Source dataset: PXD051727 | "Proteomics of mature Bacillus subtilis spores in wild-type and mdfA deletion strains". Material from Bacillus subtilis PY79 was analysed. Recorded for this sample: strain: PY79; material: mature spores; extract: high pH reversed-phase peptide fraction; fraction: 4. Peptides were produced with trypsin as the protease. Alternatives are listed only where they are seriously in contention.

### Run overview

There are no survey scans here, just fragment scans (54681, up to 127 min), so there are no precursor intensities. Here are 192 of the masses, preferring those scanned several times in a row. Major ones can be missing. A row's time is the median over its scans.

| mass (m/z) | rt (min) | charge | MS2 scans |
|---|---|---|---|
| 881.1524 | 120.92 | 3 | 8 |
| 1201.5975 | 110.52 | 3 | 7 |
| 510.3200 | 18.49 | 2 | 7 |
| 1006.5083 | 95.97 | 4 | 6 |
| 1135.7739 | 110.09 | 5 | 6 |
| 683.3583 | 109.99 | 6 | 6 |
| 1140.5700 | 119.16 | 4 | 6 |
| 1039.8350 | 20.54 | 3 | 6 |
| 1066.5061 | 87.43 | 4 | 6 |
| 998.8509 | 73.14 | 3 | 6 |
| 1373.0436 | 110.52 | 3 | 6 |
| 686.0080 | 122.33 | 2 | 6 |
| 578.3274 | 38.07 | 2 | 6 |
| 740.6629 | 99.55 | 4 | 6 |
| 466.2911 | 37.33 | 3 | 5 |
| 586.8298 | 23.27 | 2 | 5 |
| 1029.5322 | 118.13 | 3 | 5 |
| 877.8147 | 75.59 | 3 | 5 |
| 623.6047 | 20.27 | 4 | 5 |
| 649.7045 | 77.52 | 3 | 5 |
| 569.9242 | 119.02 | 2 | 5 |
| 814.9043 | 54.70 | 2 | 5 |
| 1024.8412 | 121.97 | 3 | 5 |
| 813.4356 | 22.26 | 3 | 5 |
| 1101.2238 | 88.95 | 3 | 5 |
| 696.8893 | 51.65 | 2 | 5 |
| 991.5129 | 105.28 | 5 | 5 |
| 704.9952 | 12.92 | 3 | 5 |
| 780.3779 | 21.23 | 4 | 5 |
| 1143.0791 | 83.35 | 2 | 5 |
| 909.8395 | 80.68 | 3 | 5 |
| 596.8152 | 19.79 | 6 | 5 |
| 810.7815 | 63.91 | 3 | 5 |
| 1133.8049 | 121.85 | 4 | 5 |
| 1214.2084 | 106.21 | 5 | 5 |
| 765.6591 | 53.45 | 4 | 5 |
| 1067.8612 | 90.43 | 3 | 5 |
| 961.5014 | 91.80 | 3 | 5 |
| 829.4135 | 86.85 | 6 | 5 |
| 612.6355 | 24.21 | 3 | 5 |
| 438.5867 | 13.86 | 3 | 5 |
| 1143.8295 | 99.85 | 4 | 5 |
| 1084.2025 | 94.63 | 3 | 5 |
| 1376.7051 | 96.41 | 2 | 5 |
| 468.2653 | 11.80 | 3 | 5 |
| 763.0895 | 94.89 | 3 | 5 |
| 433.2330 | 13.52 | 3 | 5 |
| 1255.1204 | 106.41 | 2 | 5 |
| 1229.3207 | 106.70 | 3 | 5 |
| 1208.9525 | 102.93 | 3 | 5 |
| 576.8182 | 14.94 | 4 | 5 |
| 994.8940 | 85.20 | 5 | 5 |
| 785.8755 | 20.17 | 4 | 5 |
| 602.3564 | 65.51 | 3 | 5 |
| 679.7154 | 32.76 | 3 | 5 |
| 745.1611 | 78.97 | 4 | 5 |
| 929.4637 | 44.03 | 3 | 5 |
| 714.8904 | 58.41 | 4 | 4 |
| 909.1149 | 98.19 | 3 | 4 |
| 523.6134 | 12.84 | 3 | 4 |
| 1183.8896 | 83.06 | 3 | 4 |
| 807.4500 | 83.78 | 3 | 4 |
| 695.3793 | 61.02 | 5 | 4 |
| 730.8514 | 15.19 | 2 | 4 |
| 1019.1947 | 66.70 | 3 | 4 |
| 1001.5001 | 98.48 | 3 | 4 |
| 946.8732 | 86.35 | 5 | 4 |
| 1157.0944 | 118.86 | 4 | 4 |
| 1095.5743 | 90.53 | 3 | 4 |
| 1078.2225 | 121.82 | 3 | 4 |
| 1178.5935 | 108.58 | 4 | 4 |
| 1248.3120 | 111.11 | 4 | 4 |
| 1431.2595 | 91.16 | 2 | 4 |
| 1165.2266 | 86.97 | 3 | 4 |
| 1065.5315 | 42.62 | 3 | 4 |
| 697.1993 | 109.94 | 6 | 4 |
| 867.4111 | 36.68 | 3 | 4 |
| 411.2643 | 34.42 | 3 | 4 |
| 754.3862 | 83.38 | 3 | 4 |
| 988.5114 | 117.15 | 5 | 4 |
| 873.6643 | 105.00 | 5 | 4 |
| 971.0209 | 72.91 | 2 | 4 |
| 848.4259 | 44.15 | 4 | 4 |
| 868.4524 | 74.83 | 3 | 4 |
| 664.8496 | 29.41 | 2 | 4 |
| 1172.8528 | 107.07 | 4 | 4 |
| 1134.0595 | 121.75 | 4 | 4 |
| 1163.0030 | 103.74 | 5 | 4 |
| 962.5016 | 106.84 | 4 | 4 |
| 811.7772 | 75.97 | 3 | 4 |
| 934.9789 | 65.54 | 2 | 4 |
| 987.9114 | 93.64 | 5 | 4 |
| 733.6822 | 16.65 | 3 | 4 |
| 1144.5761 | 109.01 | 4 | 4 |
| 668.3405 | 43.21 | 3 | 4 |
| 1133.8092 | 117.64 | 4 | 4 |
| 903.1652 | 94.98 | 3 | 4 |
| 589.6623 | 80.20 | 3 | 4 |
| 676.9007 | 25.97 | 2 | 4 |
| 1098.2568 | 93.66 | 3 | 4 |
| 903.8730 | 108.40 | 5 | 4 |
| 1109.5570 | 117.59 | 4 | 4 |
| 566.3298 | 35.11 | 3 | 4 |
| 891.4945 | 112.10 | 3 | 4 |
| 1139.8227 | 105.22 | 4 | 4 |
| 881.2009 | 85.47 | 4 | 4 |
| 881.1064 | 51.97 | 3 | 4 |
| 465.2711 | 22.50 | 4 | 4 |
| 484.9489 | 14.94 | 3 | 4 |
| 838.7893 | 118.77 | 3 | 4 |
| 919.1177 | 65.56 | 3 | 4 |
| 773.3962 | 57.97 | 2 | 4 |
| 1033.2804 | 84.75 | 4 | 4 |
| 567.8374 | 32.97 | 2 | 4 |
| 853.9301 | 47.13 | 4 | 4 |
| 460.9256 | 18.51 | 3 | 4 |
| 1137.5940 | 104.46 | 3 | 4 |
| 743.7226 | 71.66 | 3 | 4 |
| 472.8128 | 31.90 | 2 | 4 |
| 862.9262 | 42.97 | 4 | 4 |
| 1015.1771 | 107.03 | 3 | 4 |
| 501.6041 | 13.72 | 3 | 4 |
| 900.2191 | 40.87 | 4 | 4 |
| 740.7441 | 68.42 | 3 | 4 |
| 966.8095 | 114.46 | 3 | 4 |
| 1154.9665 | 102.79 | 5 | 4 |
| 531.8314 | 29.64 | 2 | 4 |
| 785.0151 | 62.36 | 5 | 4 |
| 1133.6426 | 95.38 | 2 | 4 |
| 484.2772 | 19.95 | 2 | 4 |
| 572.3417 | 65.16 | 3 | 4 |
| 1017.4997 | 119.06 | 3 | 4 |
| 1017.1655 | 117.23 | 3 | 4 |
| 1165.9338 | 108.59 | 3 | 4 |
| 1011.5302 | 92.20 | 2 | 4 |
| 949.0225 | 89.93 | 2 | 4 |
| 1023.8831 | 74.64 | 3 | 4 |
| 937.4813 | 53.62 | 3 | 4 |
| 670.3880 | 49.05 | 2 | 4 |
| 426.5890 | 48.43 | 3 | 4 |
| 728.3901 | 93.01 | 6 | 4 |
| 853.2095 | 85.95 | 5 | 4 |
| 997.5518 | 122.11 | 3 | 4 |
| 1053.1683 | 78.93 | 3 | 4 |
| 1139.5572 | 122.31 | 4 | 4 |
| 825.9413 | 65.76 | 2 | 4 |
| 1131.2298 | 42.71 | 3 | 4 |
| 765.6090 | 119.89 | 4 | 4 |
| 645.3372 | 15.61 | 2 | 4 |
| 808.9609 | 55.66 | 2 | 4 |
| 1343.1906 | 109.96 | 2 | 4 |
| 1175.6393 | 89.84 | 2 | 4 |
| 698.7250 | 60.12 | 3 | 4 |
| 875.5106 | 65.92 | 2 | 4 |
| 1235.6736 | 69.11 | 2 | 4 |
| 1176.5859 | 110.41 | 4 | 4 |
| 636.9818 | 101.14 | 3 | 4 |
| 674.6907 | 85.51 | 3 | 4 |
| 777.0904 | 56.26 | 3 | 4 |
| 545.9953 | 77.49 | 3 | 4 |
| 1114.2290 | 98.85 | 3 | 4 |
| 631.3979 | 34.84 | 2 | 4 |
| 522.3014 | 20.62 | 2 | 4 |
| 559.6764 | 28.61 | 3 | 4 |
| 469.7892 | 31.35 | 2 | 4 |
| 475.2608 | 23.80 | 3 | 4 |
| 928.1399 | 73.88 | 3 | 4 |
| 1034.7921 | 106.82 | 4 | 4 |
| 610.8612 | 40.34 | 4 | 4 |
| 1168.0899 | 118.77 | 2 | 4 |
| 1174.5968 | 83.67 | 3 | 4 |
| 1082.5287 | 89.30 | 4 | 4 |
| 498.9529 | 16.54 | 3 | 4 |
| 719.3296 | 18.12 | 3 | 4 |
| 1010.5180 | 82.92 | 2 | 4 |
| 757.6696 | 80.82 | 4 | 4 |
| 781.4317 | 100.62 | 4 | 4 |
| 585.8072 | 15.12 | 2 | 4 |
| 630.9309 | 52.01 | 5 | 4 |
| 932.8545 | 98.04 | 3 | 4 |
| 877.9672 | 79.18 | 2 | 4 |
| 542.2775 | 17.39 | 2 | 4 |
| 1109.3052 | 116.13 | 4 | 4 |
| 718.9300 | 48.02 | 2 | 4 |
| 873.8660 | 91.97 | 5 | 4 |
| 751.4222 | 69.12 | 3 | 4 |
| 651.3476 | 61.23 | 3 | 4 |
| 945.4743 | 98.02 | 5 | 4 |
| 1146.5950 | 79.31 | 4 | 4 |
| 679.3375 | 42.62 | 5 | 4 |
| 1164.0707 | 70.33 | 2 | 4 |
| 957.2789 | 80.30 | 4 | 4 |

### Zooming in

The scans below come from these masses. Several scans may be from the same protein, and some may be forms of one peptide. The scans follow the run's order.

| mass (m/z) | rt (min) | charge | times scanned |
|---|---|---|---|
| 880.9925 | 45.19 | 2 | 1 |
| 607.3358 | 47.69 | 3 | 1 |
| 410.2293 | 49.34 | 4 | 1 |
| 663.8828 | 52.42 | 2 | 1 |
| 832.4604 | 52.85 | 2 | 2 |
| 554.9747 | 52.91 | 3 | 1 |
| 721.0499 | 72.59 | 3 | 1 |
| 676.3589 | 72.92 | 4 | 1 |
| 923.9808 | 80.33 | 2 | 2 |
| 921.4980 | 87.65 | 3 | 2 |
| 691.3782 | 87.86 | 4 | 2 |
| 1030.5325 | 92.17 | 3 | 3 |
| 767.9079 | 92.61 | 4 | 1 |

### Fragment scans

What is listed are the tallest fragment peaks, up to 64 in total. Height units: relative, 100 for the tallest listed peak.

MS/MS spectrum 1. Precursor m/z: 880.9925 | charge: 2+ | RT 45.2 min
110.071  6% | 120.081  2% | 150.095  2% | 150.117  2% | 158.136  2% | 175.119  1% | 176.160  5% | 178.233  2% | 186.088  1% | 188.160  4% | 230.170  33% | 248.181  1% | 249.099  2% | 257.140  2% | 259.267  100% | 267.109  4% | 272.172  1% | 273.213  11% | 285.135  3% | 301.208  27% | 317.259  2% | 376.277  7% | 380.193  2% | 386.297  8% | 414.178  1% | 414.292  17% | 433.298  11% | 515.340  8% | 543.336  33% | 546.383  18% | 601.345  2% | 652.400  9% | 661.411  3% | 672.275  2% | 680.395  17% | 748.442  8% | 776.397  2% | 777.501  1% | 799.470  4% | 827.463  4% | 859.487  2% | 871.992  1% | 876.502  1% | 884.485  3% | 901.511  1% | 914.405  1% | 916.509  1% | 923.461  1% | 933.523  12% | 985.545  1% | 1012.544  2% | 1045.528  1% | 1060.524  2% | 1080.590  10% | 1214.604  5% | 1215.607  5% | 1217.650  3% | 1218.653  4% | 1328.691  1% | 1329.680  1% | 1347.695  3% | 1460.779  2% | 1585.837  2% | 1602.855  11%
Assignment: (+229.16)-AIEHFGQSDLGK(+229.16) via the M+1 peak - 99%
Interpreted peaks: y1 (376.277) | y2 (433.298) | y3 (546.383) | y4 (661.411) | y5 (748.442) | y6 (876.502) | y7 (933.523) | y8 (1080.590) | y9 (1217.650) | b1 (301.208) | b2 (414.292) | b3 (543.336) | b4 (680.395) | b5 (827.463) | b6 (884.485) | b7 (1012.544) | b9 (1214.604) | y10-H2O (1328.691) | a1 (273.213) | a2 (386.297) | a3 (515.340) | a4 (652.400) | a5 (799.470) | int. GQ (186.088) | int. EH-H2O (249.099) | int. HF-CO (257.140) | int. EH (267.109) | int. HF (285.135) | int. IEH (380.193) | int. EHF (414.178) | imm(H) (110.071) | imm(F) (120.081) | whole tag (230.170) | b9 isotope (1215.607) | y9 isotope (1218.653)

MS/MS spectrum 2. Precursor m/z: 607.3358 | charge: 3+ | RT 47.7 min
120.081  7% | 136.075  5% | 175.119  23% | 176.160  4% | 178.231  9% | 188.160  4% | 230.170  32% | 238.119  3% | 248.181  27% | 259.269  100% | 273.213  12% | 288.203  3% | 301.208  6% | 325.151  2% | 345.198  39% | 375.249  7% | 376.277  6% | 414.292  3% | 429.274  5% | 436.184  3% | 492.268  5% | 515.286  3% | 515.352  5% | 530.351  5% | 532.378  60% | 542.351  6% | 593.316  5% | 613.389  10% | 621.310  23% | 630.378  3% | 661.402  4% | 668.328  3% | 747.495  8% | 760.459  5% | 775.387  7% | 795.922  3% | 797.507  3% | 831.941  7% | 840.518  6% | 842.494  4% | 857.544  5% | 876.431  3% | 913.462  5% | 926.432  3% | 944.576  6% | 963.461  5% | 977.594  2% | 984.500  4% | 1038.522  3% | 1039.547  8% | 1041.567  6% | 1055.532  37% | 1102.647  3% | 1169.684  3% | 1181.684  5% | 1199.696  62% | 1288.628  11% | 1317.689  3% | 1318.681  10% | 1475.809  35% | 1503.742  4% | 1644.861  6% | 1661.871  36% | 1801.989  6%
Assignment: (+229.16)-N(+0.98)FEPGTSPLDK(+229.16)R - 99%
Interpreted peaks: y1 (175.119) | y2 (532.378) | y5 (857.544) | y5^2 (429.274) | y6 (944.576) | y8 (1102.647) | y9 (1199.696) | y11 (1475.809) | b1 (345.198) | b2 (492.268) | b3 (621.310) | b5 (775.387) | b6 (876.431) | b7 (963.461) | b10 (1288.628) | y2-NH3 (515.352) | y3-NH3 (630.378) | y5-NH3 (840.518) | y9-H2O (1181.684) | a3 (593.316) | imm(F) (120.081) | whole tag (230.170)

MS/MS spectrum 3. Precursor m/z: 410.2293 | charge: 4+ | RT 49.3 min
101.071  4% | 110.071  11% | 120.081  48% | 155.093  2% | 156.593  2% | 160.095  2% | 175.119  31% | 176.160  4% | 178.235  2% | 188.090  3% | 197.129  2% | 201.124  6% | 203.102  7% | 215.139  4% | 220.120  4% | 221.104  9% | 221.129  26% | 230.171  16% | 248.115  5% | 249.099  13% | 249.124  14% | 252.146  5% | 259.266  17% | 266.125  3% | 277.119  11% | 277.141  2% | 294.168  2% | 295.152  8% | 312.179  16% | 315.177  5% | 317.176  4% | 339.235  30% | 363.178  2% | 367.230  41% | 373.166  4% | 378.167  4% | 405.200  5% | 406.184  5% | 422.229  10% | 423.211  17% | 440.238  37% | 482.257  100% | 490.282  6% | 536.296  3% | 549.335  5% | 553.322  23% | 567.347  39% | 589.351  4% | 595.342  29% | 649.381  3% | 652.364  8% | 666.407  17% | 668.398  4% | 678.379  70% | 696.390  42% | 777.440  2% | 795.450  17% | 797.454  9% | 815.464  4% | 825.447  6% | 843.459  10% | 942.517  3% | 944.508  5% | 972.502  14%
Assignment: (+229.16)-HDITFELIQHR - 99%
Interpreted peaks: y1 (175.119) | y2 (312.179) | y2^2 (156.593) | y3 (440.238) | y4 (553.322) | y5 (666.407) | y6 (795.450) | y7 (942.517) | b1 (367.230) | b2 (482.257) | b3 (595.342) | b4 (696.390) | b5 (843.459) | b5^2 (422.229) | b6 (972.502) | y2-H2O (294.168) | y2-NH3 (295.152) | y3-NH3 (423.211) | y4-NH3 (536.296) | y5-NH3 (649.381) | y6-H2O (777.440) | b4-H2O (678.379) | b5-H2O (825.447) | a1 (339.235) | a3 (567.347) | a4 (668.398) | a5 (815.464) | a6 (944.508) | int. IT-H2O (197.129) | int. IT (215.139) | int. TF-CO (221.129) | int. TF (249.124) | int. QH (266.125) | int. FE (277.119) | int. TFE (378.167) | imm(Q) (101.071) | imm(H) (110.071) | imm(F) (120.081) | whole tag (230.171)

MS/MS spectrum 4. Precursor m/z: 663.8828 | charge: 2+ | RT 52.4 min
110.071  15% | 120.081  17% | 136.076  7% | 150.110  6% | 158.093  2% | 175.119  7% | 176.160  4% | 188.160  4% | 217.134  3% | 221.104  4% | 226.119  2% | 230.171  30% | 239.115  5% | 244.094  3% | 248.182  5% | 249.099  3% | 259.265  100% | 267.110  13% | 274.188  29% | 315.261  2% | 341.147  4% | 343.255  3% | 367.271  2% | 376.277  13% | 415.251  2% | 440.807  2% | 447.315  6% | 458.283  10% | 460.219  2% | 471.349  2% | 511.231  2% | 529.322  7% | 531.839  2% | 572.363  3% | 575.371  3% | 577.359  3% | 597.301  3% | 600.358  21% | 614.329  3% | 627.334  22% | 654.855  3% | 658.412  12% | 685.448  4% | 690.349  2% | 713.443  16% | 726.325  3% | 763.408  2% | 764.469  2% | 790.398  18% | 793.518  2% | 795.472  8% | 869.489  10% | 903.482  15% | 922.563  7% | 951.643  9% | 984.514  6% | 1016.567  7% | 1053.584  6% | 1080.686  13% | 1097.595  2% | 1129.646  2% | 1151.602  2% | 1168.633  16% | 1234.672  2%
Assignment: (+229.16)-LDAALPQDVR - 99%
Interpreted peaks: y1 (175.119) | y2 (274.188) | y5 (614.329) | y8 (869.489) | y9 (984.514) | b1 (343.255) | b2 (458.283) | b3 (529.322) | b4 (600.358) | b5 (713.443) | b8 (1053.584) | y1-NH3 (158.093) | y5-NH3 (597.301) | a1 (315.261) | a4 (572.363) | a5 (685.448) | int. PQD (341.147) | whole tag (230.171)

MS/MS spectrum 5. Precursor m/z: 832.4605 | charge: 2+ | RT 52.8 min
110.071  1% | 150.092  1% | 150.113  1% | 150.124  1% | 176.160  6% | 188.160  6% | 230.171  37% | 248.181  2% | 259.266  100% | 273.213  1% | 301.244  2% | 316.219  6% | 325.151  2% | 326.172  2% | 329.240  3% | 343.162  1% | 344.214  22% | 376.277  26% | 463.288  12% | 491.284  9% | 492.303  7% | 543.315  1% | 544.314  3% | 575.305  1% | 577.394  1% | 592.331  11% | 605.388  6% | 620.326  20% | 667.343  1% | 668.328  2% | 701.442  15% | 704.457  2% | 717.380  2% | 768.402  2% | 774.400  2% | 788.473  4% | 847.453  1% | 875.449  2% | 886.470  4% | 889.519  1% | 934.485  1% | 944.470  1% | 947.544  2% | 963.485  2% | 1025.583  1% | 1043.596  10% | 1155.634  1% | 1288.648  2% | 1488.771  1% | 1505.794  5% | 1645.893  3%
Assignment: (+229.16)-NFEPGTSPLDK(+229.16) via the M+1 peak - 99%
Interpreted peaks: y1 (376.277) | y4 (701.442) | y5 (788.473) | y6 (889.519) | y8 (1043.596) | b1 (344.214) | b2 (491.284) | b3 (620.326) | b4 (717.380) | b5 (774.400) | b6 (875.449) | y8-H2O (1025.583) | b7-H2O (944.470) | a1 (316.219) | a2 (463.288) | a3 (592.331) | a6 (847.453) | int. PLD (326.172) | int. PGTS (343.162) | whole tag (230.171)

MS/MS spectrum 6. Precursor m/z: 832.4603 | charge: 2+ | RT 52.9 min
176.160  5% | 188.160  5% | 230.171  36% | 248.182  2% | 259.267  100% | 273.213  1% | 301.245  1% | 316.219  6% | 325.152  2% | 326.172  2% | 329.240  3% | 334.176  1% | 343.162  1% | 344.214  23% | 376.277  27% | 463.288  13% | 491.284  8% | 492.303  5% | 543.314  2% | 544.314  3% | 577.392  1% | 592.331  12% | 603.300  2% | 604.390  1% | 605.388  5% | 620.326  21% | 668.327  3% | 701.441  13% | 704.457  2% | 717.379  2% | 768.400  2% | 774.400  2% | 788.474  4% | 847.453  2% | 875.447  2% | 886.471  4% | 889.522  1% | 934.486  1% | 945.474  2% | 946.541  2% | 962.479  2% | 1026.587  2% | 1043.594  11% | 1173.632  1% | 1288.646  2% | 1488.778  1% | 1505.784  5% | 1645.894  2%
Assignment: (+229.16)-NFEPGTSPLDK(+229.16) via the M+1 peak - 99%
Interpreted peaks: y1 (376.277) | y3 (604.390) | y4 (701.441) | y5 (788.474) | y6 (889.522) | y7 (946.541) | y8 (1043.594) | b1 (344.214) | b2 (491.284) | b3 (620.326) | b4 (717.379) | b5 (774.400) | b6 (875.447) | b7 (962.479) | b3-NH3 (603.300) | a1 (316.219) | a2 (463.288) | a3 (592.331) | a6 (847.453) | a7 (934.486) | int. PLD (326.172) | int. PGTS (343.162) | whole tag (230.171) | y3 isotope (605.388)

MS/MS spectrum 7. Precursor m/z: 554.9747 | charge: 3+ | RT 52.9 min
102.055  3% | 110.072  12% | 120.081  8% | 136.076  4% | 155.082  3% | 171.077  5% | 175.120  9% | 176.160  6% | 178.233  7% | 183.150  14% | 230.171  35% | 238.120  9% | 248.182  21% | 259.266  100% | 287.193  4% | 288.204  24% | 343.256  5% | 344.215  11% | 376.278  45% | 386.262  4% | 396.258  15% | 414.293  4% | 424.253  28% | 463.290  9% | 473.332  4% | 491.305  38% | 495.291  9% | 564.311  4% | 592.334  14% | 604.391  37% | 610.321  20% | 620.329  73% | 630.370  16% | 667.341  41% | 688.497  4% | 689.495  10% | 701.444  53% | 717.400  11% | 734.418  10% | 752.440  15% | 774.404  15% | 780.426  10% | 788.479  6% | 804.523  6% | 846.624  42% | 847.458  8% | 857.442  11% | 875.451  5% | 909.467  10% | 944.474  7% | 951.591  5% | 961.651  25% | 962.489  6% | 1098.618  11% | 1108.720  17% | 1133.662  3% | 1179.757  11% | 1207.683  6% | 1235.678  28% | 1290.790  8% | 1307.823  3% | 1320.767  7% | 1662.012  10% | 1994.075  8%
Assignment: (+229.16)-NFEPGTSPLDK(+229.16) - 99%
Interpreted peaks: y1 (376.278) | y2 (491.305) | y3 (604.391) | y4 (701.444) | y5 (788.479) | b1 (344.215) | b3 (620.329) | b5 (774.404) | b6 (875.451) | b7 (962.489) | b6-H2O (857.442) | b7-H2O (944.474) | a2 (463.290) | a3 (592.334) | a6 (847.458) | imm(E) (102.055) | imm(F) (120.081) | whole tag (230.171)

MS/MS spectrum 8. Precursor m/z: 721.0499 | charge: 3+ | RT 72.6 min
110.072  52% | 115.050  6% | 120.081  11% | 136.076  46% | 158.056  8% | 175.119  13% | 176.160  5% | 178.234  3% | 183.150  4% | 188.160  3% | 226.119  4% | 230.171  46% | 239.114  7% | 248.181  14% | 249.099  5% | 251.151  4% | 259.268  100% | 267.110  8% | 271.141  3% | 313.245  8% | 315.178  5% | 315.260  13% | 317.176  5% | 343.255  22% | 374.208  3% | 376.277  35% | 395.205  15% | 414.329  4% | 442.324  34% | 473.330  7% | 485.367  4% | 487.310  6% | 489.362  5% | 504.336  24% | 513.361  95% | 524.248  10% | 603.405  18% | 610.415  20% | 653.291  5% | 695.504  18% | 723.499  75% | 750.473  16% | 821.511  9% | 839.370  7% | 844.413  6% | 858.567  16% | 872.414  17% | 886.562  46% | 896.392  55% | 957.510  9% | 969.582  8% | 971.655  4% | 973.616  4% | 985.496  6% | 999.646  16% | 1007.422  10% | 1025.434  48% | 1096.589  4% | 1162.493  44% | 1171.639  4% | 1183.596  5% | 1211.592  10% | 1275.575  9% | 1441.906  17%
Assignment: (+229.16)-IVAPIYIHEGWEEGYR - 99%
Interpreted peaks: y1 (175.119) | y3 (395.205) | y4 (524.248) | y5 (653.291) | y6 (839.370) | y7 (896.392) | y8 (1025.434) | y9 (1162.493) | y10 (1275.575) | b1 (343.255) | b2 (442.324) | b3 (513.361) | b4 (610.415) | b5 (723.499) | b6 (886.562) | b7 (999.646) | y8-H2O (1007.422) | a1 (315.260) | a2 (414.329) | a3 (485.367) | a5 (695.504) | a6 (858.567) | a7 (971.655) | int. HE-CO (239.114) | int. HE-H2O (249.099) | int. IH (251.151) | int. HE (267.110) | int. PIY (374.208) | imm(H) (110.072) | imm(Y) (136.076) | whole tag (230.171)

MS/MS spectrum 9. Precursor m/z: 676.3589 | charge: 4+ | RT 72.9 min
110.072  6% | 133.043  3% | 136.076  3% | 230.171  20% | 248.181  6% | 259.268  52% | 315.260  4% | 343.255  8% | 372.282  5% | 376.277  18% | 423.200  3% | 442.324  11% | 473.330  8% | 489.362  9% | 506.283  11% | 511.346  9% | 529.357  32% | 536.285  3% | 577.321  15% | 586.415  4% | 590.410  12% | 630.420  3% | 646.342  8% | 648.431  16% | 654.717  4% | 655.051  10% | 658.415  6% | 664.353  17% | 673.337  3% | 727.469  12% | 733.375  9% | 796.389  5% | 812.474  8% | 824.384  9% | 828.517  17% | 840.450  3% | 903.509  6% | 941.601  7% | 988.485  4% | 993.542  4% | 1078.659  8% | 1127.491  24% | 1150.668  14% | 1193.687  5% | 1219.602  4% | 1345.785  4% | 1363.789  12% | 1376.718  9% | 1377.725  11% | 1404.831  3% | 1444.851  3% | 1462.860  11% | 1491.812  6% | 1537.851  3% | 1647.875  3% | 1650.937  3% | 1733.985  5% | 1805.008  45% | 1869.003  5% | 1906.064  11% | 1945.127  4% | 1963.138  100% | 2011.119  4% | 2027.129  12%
Assignment: (+229.16)-FEASC(+57.02)TSDIVGIDHLTHTLK(+229.16) - 99%
Interpreted peaks: y1 (376.277) | y2 (489.362) | y3 (590.410) | y4 (727.469) | y5 (828.517) | y6 (941.601) | y7 (1078.659) | y8 (1193.687) | y10 (1363.789) | y11 (1462.860) | b2 (506.283) | b3 (577.321) | b4 (664.353) | b5 (824.384) | b8 (1127.491) | b16^2 (988.485) | y10-H2O (1345.785) | y11-H2O (1444.851) | b4-H2O (646.342) | a5 (796.389) | int. GIDH (423.200) | imm(H) (110.072) | imm(C(cam)) (133.043) | whole tag (230.171)

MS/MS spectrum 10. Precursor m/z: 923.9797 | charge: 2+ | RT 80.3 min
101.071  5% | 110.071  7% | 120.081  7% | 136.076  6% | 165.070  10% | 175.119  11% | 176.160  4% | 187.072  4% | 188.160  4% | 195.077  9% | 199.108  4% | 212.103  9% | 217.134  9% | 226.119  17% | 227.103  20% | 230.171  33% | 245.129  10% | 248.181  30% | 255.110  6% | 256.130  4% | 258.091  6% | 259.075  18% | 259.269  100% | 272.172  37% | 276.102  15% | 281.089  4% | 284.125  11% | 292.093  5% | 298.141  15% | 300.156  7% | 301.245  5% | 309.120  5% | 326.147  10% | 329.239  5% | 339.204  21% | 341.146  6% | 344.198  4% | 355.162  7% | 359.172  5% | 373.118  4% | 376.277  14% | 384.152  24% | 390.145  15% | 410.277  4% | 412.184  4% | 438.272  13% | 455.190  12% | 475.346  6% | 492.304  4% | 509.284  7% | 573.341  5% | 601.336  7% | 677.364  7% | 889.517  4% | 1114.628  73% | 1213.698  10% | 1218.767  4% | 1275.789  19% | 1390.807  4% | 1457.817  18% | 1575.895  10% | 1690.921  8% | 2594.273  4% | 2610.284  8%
Assignment: M(+15.99)QNPFVPQLVYIEPR - 99%
Interpreted peaks: y1 (175.119) | y2 (272.172) | y5 (677.364) | y7 (889.517) | y9 (1114.628) | y10 (1213.698) | y12 (1457.817) | b2 (276.102) | b3 (390.145) | b2-CH4SO (212.103) | b2-H2O (258.091) | b2-NH3 (259.075) | b3-CH4SO (326.147) | b3-NH3 (373.118) | int. PQL (339.204) | int. PFV (344.198) | int. NPF (359.172) | int. VPQL (438.272) | int. PQLVY (601.336) | imm(Q) (101.071) | imm(F) (120.081) | imm(Y) (136.076)

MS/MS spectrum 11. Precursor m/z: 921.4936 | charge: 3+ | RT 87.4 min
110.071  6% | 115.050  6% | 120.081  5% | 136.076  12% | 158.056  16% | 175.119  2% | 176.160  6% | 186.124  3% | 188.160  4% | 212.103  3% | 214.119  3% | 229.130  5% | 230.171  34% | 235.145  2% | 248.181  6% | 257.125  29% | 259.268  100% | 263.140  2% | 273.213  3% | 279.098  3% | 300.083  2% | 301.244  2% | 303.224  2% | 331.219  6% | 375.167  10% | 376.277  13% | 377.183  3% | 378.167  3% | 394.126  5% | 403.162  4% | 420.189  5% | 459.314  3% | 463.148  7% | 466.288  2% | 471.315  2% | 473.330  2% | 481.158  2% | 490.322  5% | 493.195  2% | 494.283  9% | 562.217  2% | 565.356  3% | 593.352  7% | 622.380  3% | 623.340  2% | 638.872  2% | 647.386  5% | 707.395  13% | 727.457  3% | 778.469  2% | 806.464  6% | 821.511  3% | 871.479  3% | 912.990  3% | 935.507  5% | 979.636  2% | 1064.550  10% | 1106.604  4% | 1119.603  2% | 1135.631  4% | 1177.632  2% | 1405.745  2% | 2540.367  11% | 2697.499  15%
Assignment: (+229.16)-TYVNVEEILDQADK(+229.16)YM(+15.99)K(+229.16) - 90%
Interpreted peaks: y1 (376.277) | b1 (331.219) | b2 (494.283) | b3 (593.352) | b4 (707.395) | b5 (806.464) | b6 (935.507) | b7 (1064.550) | b8 (1177.632) | b10 (1405.745) | y2-CH4SO (459.314) | y3-CH4SO (622.380) | y4-CH4SO (979.636) | a1 (303.224) | a2 (466.288) | a3 (565.356) | a5 (778.469) | int. YVN (377.183) | imm(Y) (136.076) | whole tag (230.171)

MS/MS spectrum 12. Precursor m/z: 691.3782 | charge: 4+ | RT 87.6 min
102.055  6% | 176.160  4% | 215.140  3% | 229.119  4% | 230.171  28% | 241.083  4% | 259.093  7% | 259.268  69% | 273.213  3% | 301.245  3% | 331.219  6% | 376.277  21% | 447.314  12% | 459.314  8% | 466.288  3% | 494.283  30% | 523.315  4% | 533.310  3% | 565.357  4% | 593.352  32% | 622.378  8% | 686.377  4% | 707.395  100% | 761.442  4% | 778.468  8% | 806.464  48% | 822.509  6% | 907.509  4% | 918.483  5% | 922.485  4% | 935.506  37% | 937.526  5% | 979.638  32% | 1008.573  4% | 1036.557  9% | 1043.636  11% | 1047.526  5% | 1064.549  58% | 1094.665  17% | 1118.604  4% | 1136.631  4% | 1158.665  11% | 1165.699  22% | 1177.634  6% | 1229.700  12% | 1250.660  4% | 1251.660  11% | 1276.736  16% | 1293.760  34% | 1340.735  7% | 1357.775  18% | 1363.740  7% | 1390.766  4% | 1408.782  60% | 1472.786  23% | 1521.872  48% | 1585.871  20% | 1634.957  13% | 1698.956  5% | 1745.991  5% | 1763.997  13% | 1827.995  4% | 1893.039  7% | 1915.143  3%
Same neutral mass as scan 11, in a different charge state and at about the same time. Shared peaks include that scan's b2, b3, b4, b5, b6, b7, b8 and y1.
Assignment: (+229.16)-TYVNVEEILDQADK(+229.16)YM(+15.99)K(+229.16) - 99%
Interpreted peaks: y1 (376.277) | y2 (523.315) | y3 (686.377) | y4 (1043.636) | y5 (1158.665) | y6 (1229.700) | y8 (1472.786) | y9 (1585.871) | y10 (1698.956) | y11 (1827.995) | b1 (331.219) | b2 (494.283) | b3 (593.352) | b4 (707.395) | b5 (806.464) | b6 (935.506) | b7 (1064.549) | b8 (1177.634) | y2-CH4SO (459.314) | y3-CH4SO (622.378) | y4-CH4SO (979.638) | y5-CH4SO (1094.665) | y6-CH4SO (1165.699) | y7-CH4SO (1293.760) | y7-NH3 (1340.735) | y8-CH4SO (1408.782) | y9-CH4SO (1521.872) | y10-CH4SO (1634.957) | y11-CH4SO (1763.997) | y12-CH4SO (1893.039) | b6-NH3 (918.483) | b7-NH3 (1047.526) | a2 (466.288) | a3 (565.357) | a5 (778.468) | a6 (907.509) | a7 (1036.557) | int. VE (229.119) | int. EE-H2O (241.083) | int. EE (259.093) | imm(E) (102.055) | whole tag (230.171)

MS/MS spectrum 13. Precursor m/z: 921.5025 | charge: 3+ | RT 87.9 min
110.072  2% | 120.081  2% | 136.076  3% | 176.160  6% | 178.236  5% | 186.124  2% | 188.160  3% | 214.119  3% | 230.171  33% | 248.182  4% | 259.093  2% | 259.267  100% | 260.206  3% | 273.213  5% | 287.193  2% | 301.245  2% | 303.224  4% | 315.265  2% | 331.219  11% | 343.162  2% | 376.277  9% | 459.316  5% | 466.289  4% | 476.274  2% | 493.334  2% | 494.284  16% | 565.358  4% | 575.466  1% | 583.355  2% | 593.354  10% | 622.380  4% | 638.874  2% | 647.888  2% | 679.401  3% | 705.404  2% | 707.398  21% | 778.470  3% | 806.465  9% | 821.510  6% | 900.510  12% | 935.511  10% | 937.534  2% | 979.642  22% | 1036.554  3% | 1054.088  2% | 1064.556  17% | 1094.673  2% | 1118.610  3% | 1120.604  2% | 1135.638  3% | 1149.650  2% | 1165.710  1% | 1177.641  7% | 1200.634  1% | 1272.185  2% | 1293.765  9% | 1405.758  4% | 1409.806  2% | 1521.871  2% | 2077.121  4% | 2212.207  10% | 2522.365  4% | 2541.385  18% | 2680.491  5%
The same neutral mass as scan 12, in a different charge state and at about the same time. The peaks in common include that scan's b2, b3, b4, b5, b6, b7, b8 and y1.
Assignment: (+229.16)-TYVNVEEILDQADK(+229.16)YM(+15.99)K(+229.16) - 99%
Interpreted peaks: y1 (376.277) | b1 (331.219) | b2 (494.284) | b3 (593.354) | b4 (707.398) | b5 (806.465) | b6 (935.511) | b7 (1064.556) | b8 (1177.641) | b10 (1405.758) | b14 (2077.121) | b15^2 (1120.604) | y2-CH4SO (459.316) | y3-CH4SO (622.380) | y4-CH4SO (979.642) | y5-CH4SO (1094.673) | y6-CH4SO (1165.710) | y7-CH4SO (1293.765) | y9-CH4SO (1521.871) | b2-H2O (476.274) | a1 (303.224) | a2 (466.289) | a3 (565.358) | a4 (679.401) | a5 (778.470) | a7 (1036.554) | a8 (1149.650) | int. NVE (343.162) | imm(Y) (136.076) | whole tag (230.171)

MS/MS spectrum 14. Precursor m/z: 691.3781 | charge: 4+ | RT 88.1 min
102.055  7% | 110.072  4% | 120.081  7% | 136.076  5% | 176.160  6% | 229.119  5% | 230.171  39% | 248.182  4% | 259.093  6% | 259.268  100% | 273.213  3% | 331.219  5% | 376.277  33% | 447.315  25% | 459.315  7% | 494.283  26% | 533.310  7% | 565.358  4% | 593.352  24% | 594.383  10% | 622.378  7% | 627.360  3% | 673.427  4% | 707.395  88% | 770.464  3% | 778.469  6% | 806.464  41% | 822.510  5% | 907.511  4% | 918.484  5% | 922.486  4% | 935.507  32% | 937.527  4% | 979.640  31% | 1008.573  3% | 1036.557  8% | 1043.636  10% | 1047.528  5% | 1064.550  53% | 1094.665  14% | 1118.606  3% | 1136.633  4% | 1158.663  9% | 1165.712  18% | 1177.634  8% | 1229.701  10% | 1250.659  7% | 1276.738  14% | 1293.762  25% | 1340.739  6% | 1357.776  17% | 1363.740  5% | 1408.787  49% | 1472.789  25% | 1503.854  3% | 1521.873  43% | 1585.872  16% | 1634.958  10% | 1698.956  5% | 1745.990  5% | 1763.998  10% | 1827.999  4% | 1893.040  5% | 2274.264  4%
The same precursor as scan 12. Shared peaks include scan 12's y1, y4, y5, y6, y8, y9, y10 and y11.
Assignment: (+229.16)-TYVNVEEILDQADK(+229.16)YM(+15.99)K(+229.16) - 99%
Interpreted peaks: y1 (376.277) | y4 (1043.636) | y5 (1158.663) | y6 (1229.701) | y8 (1472.789) | y9 (1585.872) | y10 (1698.956) | y11 (1827.999) | b1 (331.219) | b2 (494.283) | b3 (593.352) | b4 (707.395) | b5 (806.464) | b6 (935.507) | b7 (1064.550) | b8 (1177.634) | y2-CH4SO (459.315) | y3-CH4SO (622.378) | y4-CH4SO (979.640) | y5-CH4SO (1094.665) | y7-CH4SO (1293.762) | y7-NH3 (1340.739) | y8-CH4SO (1408.787) | y9-CH4SO (1521.873) | y10-CH4SO (1634.958) | y11-CH4SO (1763.998) | y12-CH4SO (1893.040) | b6-NH3 (918.484) | b7-NH3 (1047.528) | a3 (565.358) | a5 (778.469) | a6 (907.511) | a7 (1036.557) | int. VE (229.119) | int. EE (259.093) | imm(E) (102.055) | imm(Y) (136.076) | whole tag (230.171)

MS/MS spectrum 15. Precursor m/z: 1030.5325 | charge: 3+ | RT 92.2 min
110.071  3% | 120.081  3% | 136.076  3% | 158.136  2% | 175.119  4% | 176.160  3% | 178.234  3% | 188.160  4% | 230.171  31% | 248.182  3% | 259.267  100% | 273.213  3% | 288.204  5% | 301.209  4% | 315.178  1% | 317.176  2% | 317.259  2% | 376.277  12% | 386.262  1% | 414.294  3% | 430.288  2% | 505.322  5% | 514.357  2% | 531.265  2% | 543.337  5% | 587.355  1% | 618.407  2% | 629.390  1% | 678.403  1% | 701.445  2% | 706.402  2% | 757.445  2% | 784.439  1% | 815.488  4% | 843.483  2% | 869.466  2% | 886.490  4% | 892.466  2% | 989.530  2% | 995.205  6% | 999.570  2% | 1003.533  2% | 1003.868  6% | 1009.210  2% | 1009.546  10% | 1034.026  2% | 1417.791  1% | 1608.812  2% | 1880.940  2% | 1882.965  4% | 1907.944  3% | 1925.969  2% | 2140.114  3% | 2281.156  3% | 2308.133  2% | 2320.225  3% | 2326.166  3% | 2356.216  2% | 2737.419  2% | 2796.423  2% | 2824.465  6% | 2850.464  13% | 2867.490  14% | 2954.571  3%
Assignment: (+229.16)-ALEYPLGQELQDK(+229.16)FENM(+15.99)GIEIR, carrying a sodium ion in place of a proton (+21.982 Da) at an undetermined site - 40%
Interpreted peaks: y1 (175.119) | y2 (288.204) | y5 (587.355) | b1 (301.209) | b2 (414.294) | b3 (543.337) | b4 (706.402) | b12 (1608.812) | b16 (2356.216) | y7-CH4SO (784.439) | y18-CH4SO (2320.225) | a1 (273.213) | a4 (678.403) | parent-CH4SO^3 (1009.210) | imm(F) (120.081) | imm(Y) (136.076) | whole tag (230.171)

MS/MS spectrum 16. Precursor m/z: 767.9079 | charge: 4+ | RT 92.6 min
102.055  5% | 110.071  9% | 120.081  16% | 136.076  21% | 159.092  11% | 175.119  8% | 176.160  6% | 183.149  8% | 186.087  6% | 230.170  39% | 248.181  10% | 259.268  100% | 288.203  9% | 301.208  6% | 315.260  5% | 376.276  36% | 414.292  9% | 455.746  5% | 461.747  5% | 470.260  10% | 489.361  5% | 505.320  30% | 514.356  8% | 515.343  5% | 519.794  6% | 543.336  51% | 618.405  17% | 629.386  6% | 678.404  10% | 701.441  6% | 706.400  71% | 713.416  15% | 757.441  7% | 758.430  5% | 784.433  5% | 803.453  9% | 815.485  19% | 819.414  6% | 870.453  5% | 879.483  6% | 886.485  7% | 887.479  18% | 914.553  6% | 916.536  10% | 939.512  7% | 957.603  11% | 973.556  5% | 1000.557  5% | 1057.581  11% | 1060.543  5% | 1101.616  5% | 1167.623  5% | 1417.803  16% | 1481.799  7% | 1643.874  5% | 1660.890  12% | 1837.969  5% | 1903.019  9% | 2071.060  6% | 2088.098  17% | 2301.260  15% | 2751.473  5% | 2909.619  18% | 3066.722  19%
Assignment: (+229.16)-ALEYPLGQELQDK(+229.16)FENM(+15.99)GIEIR via the M+1 peak - 98%
Interpreted peaks: y1 (175.119) | y2 (288.203) | y10 (1481.799) | y13 (1837.969) | b1 (301.208) | b2 (414.292) | b3 (543.336) | b4 (706.400) | b5 (803.453) | b6 (916.536) | b7 (973.556) | b8 (1101.616) | b16^2 (1167.623) | y7-CH4SO (784.433) | y9-CH4SO (1060.543) | y10-CH4SO (1417.803) | y12-CH4SO (1660.890) | y14-CH4SO (1903.019) | y16-CH4SO (2088.098) | a3 (515.343) | a4 (678.404) | imm(E) (102.055) | imm(F) (120.081) | imm(Y) (136.076) | whole tag (230.170)

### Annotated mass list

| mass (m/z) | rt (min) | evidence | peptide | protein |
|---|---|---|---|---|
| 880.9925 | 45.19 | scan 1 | (+229.16)-AIEHFGQSDLGK(+229.16) via the M+1 peak | splB |
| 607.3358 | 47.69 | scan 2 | (+229.16)-N(+0.98)FEPGTSPLDK(+229.16)R | splB |
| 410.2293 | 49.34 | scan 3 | (+229.16)-HDITFELIQHR | splB |
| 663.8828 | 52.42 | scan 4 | (+229.16)-LDAALPQDVR | splB |
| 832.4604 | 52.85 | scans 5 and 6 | (+229.16)-NFEPGTSPLDK(+229.16) via the M+1 peak | splB |
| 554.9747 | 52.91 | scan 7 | (+229.16)-NFEPGTSPLDK(+229.16) | splB |
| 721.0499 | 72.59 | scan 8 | (+229.16)-IVAPIYIHEGWEEGYR | splB |
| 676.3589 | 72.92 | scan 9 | (+229.16)-FEASC(+57.02)TSDIVGIDHLTHTLK(+229.16) | splB |
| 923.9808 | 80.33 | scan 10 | M(+15.99)QNPFVPQLVYIEPR | splB |
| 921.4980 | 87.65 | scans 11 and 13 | (+229.16)-TYVNVEEILDQADK(+229.16)YM(+15.99)K(+229.16) | splB |
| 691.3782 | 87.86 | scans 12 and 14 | (+229.16)-TYVNVEEILDQADK(+229.16)YM(+15.99)K(+229.16) | splB |
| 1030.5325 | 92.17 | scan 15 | (+229.16)-ALEYPLGQELQDK(+229.16)FENM(+15.99)GIEIR, carrying a sodium ion in place of a proton (+21.982 Da) at an undetermined site (only a guess) | splB, if the peptide is right |
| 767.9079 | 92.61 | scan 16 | (+229.16)-ALEYPLGQELQDK(+229.16)FENM(+15.99)GIEIR via the M+1 peak | splB |

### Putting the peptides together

- Scans 1, 2, 3, 4, 5, 6, 7, 8, 9, 10, 11, 12, 13, 14 and 16: 10 peptides of Spore photoproduct lyase (splB, P37956). These scans cover residues 1-37, 112-128, 137-156, 158-169, 205-216, 233-248 and 254-274 of its 342 residues. Scan 15 may belong here too.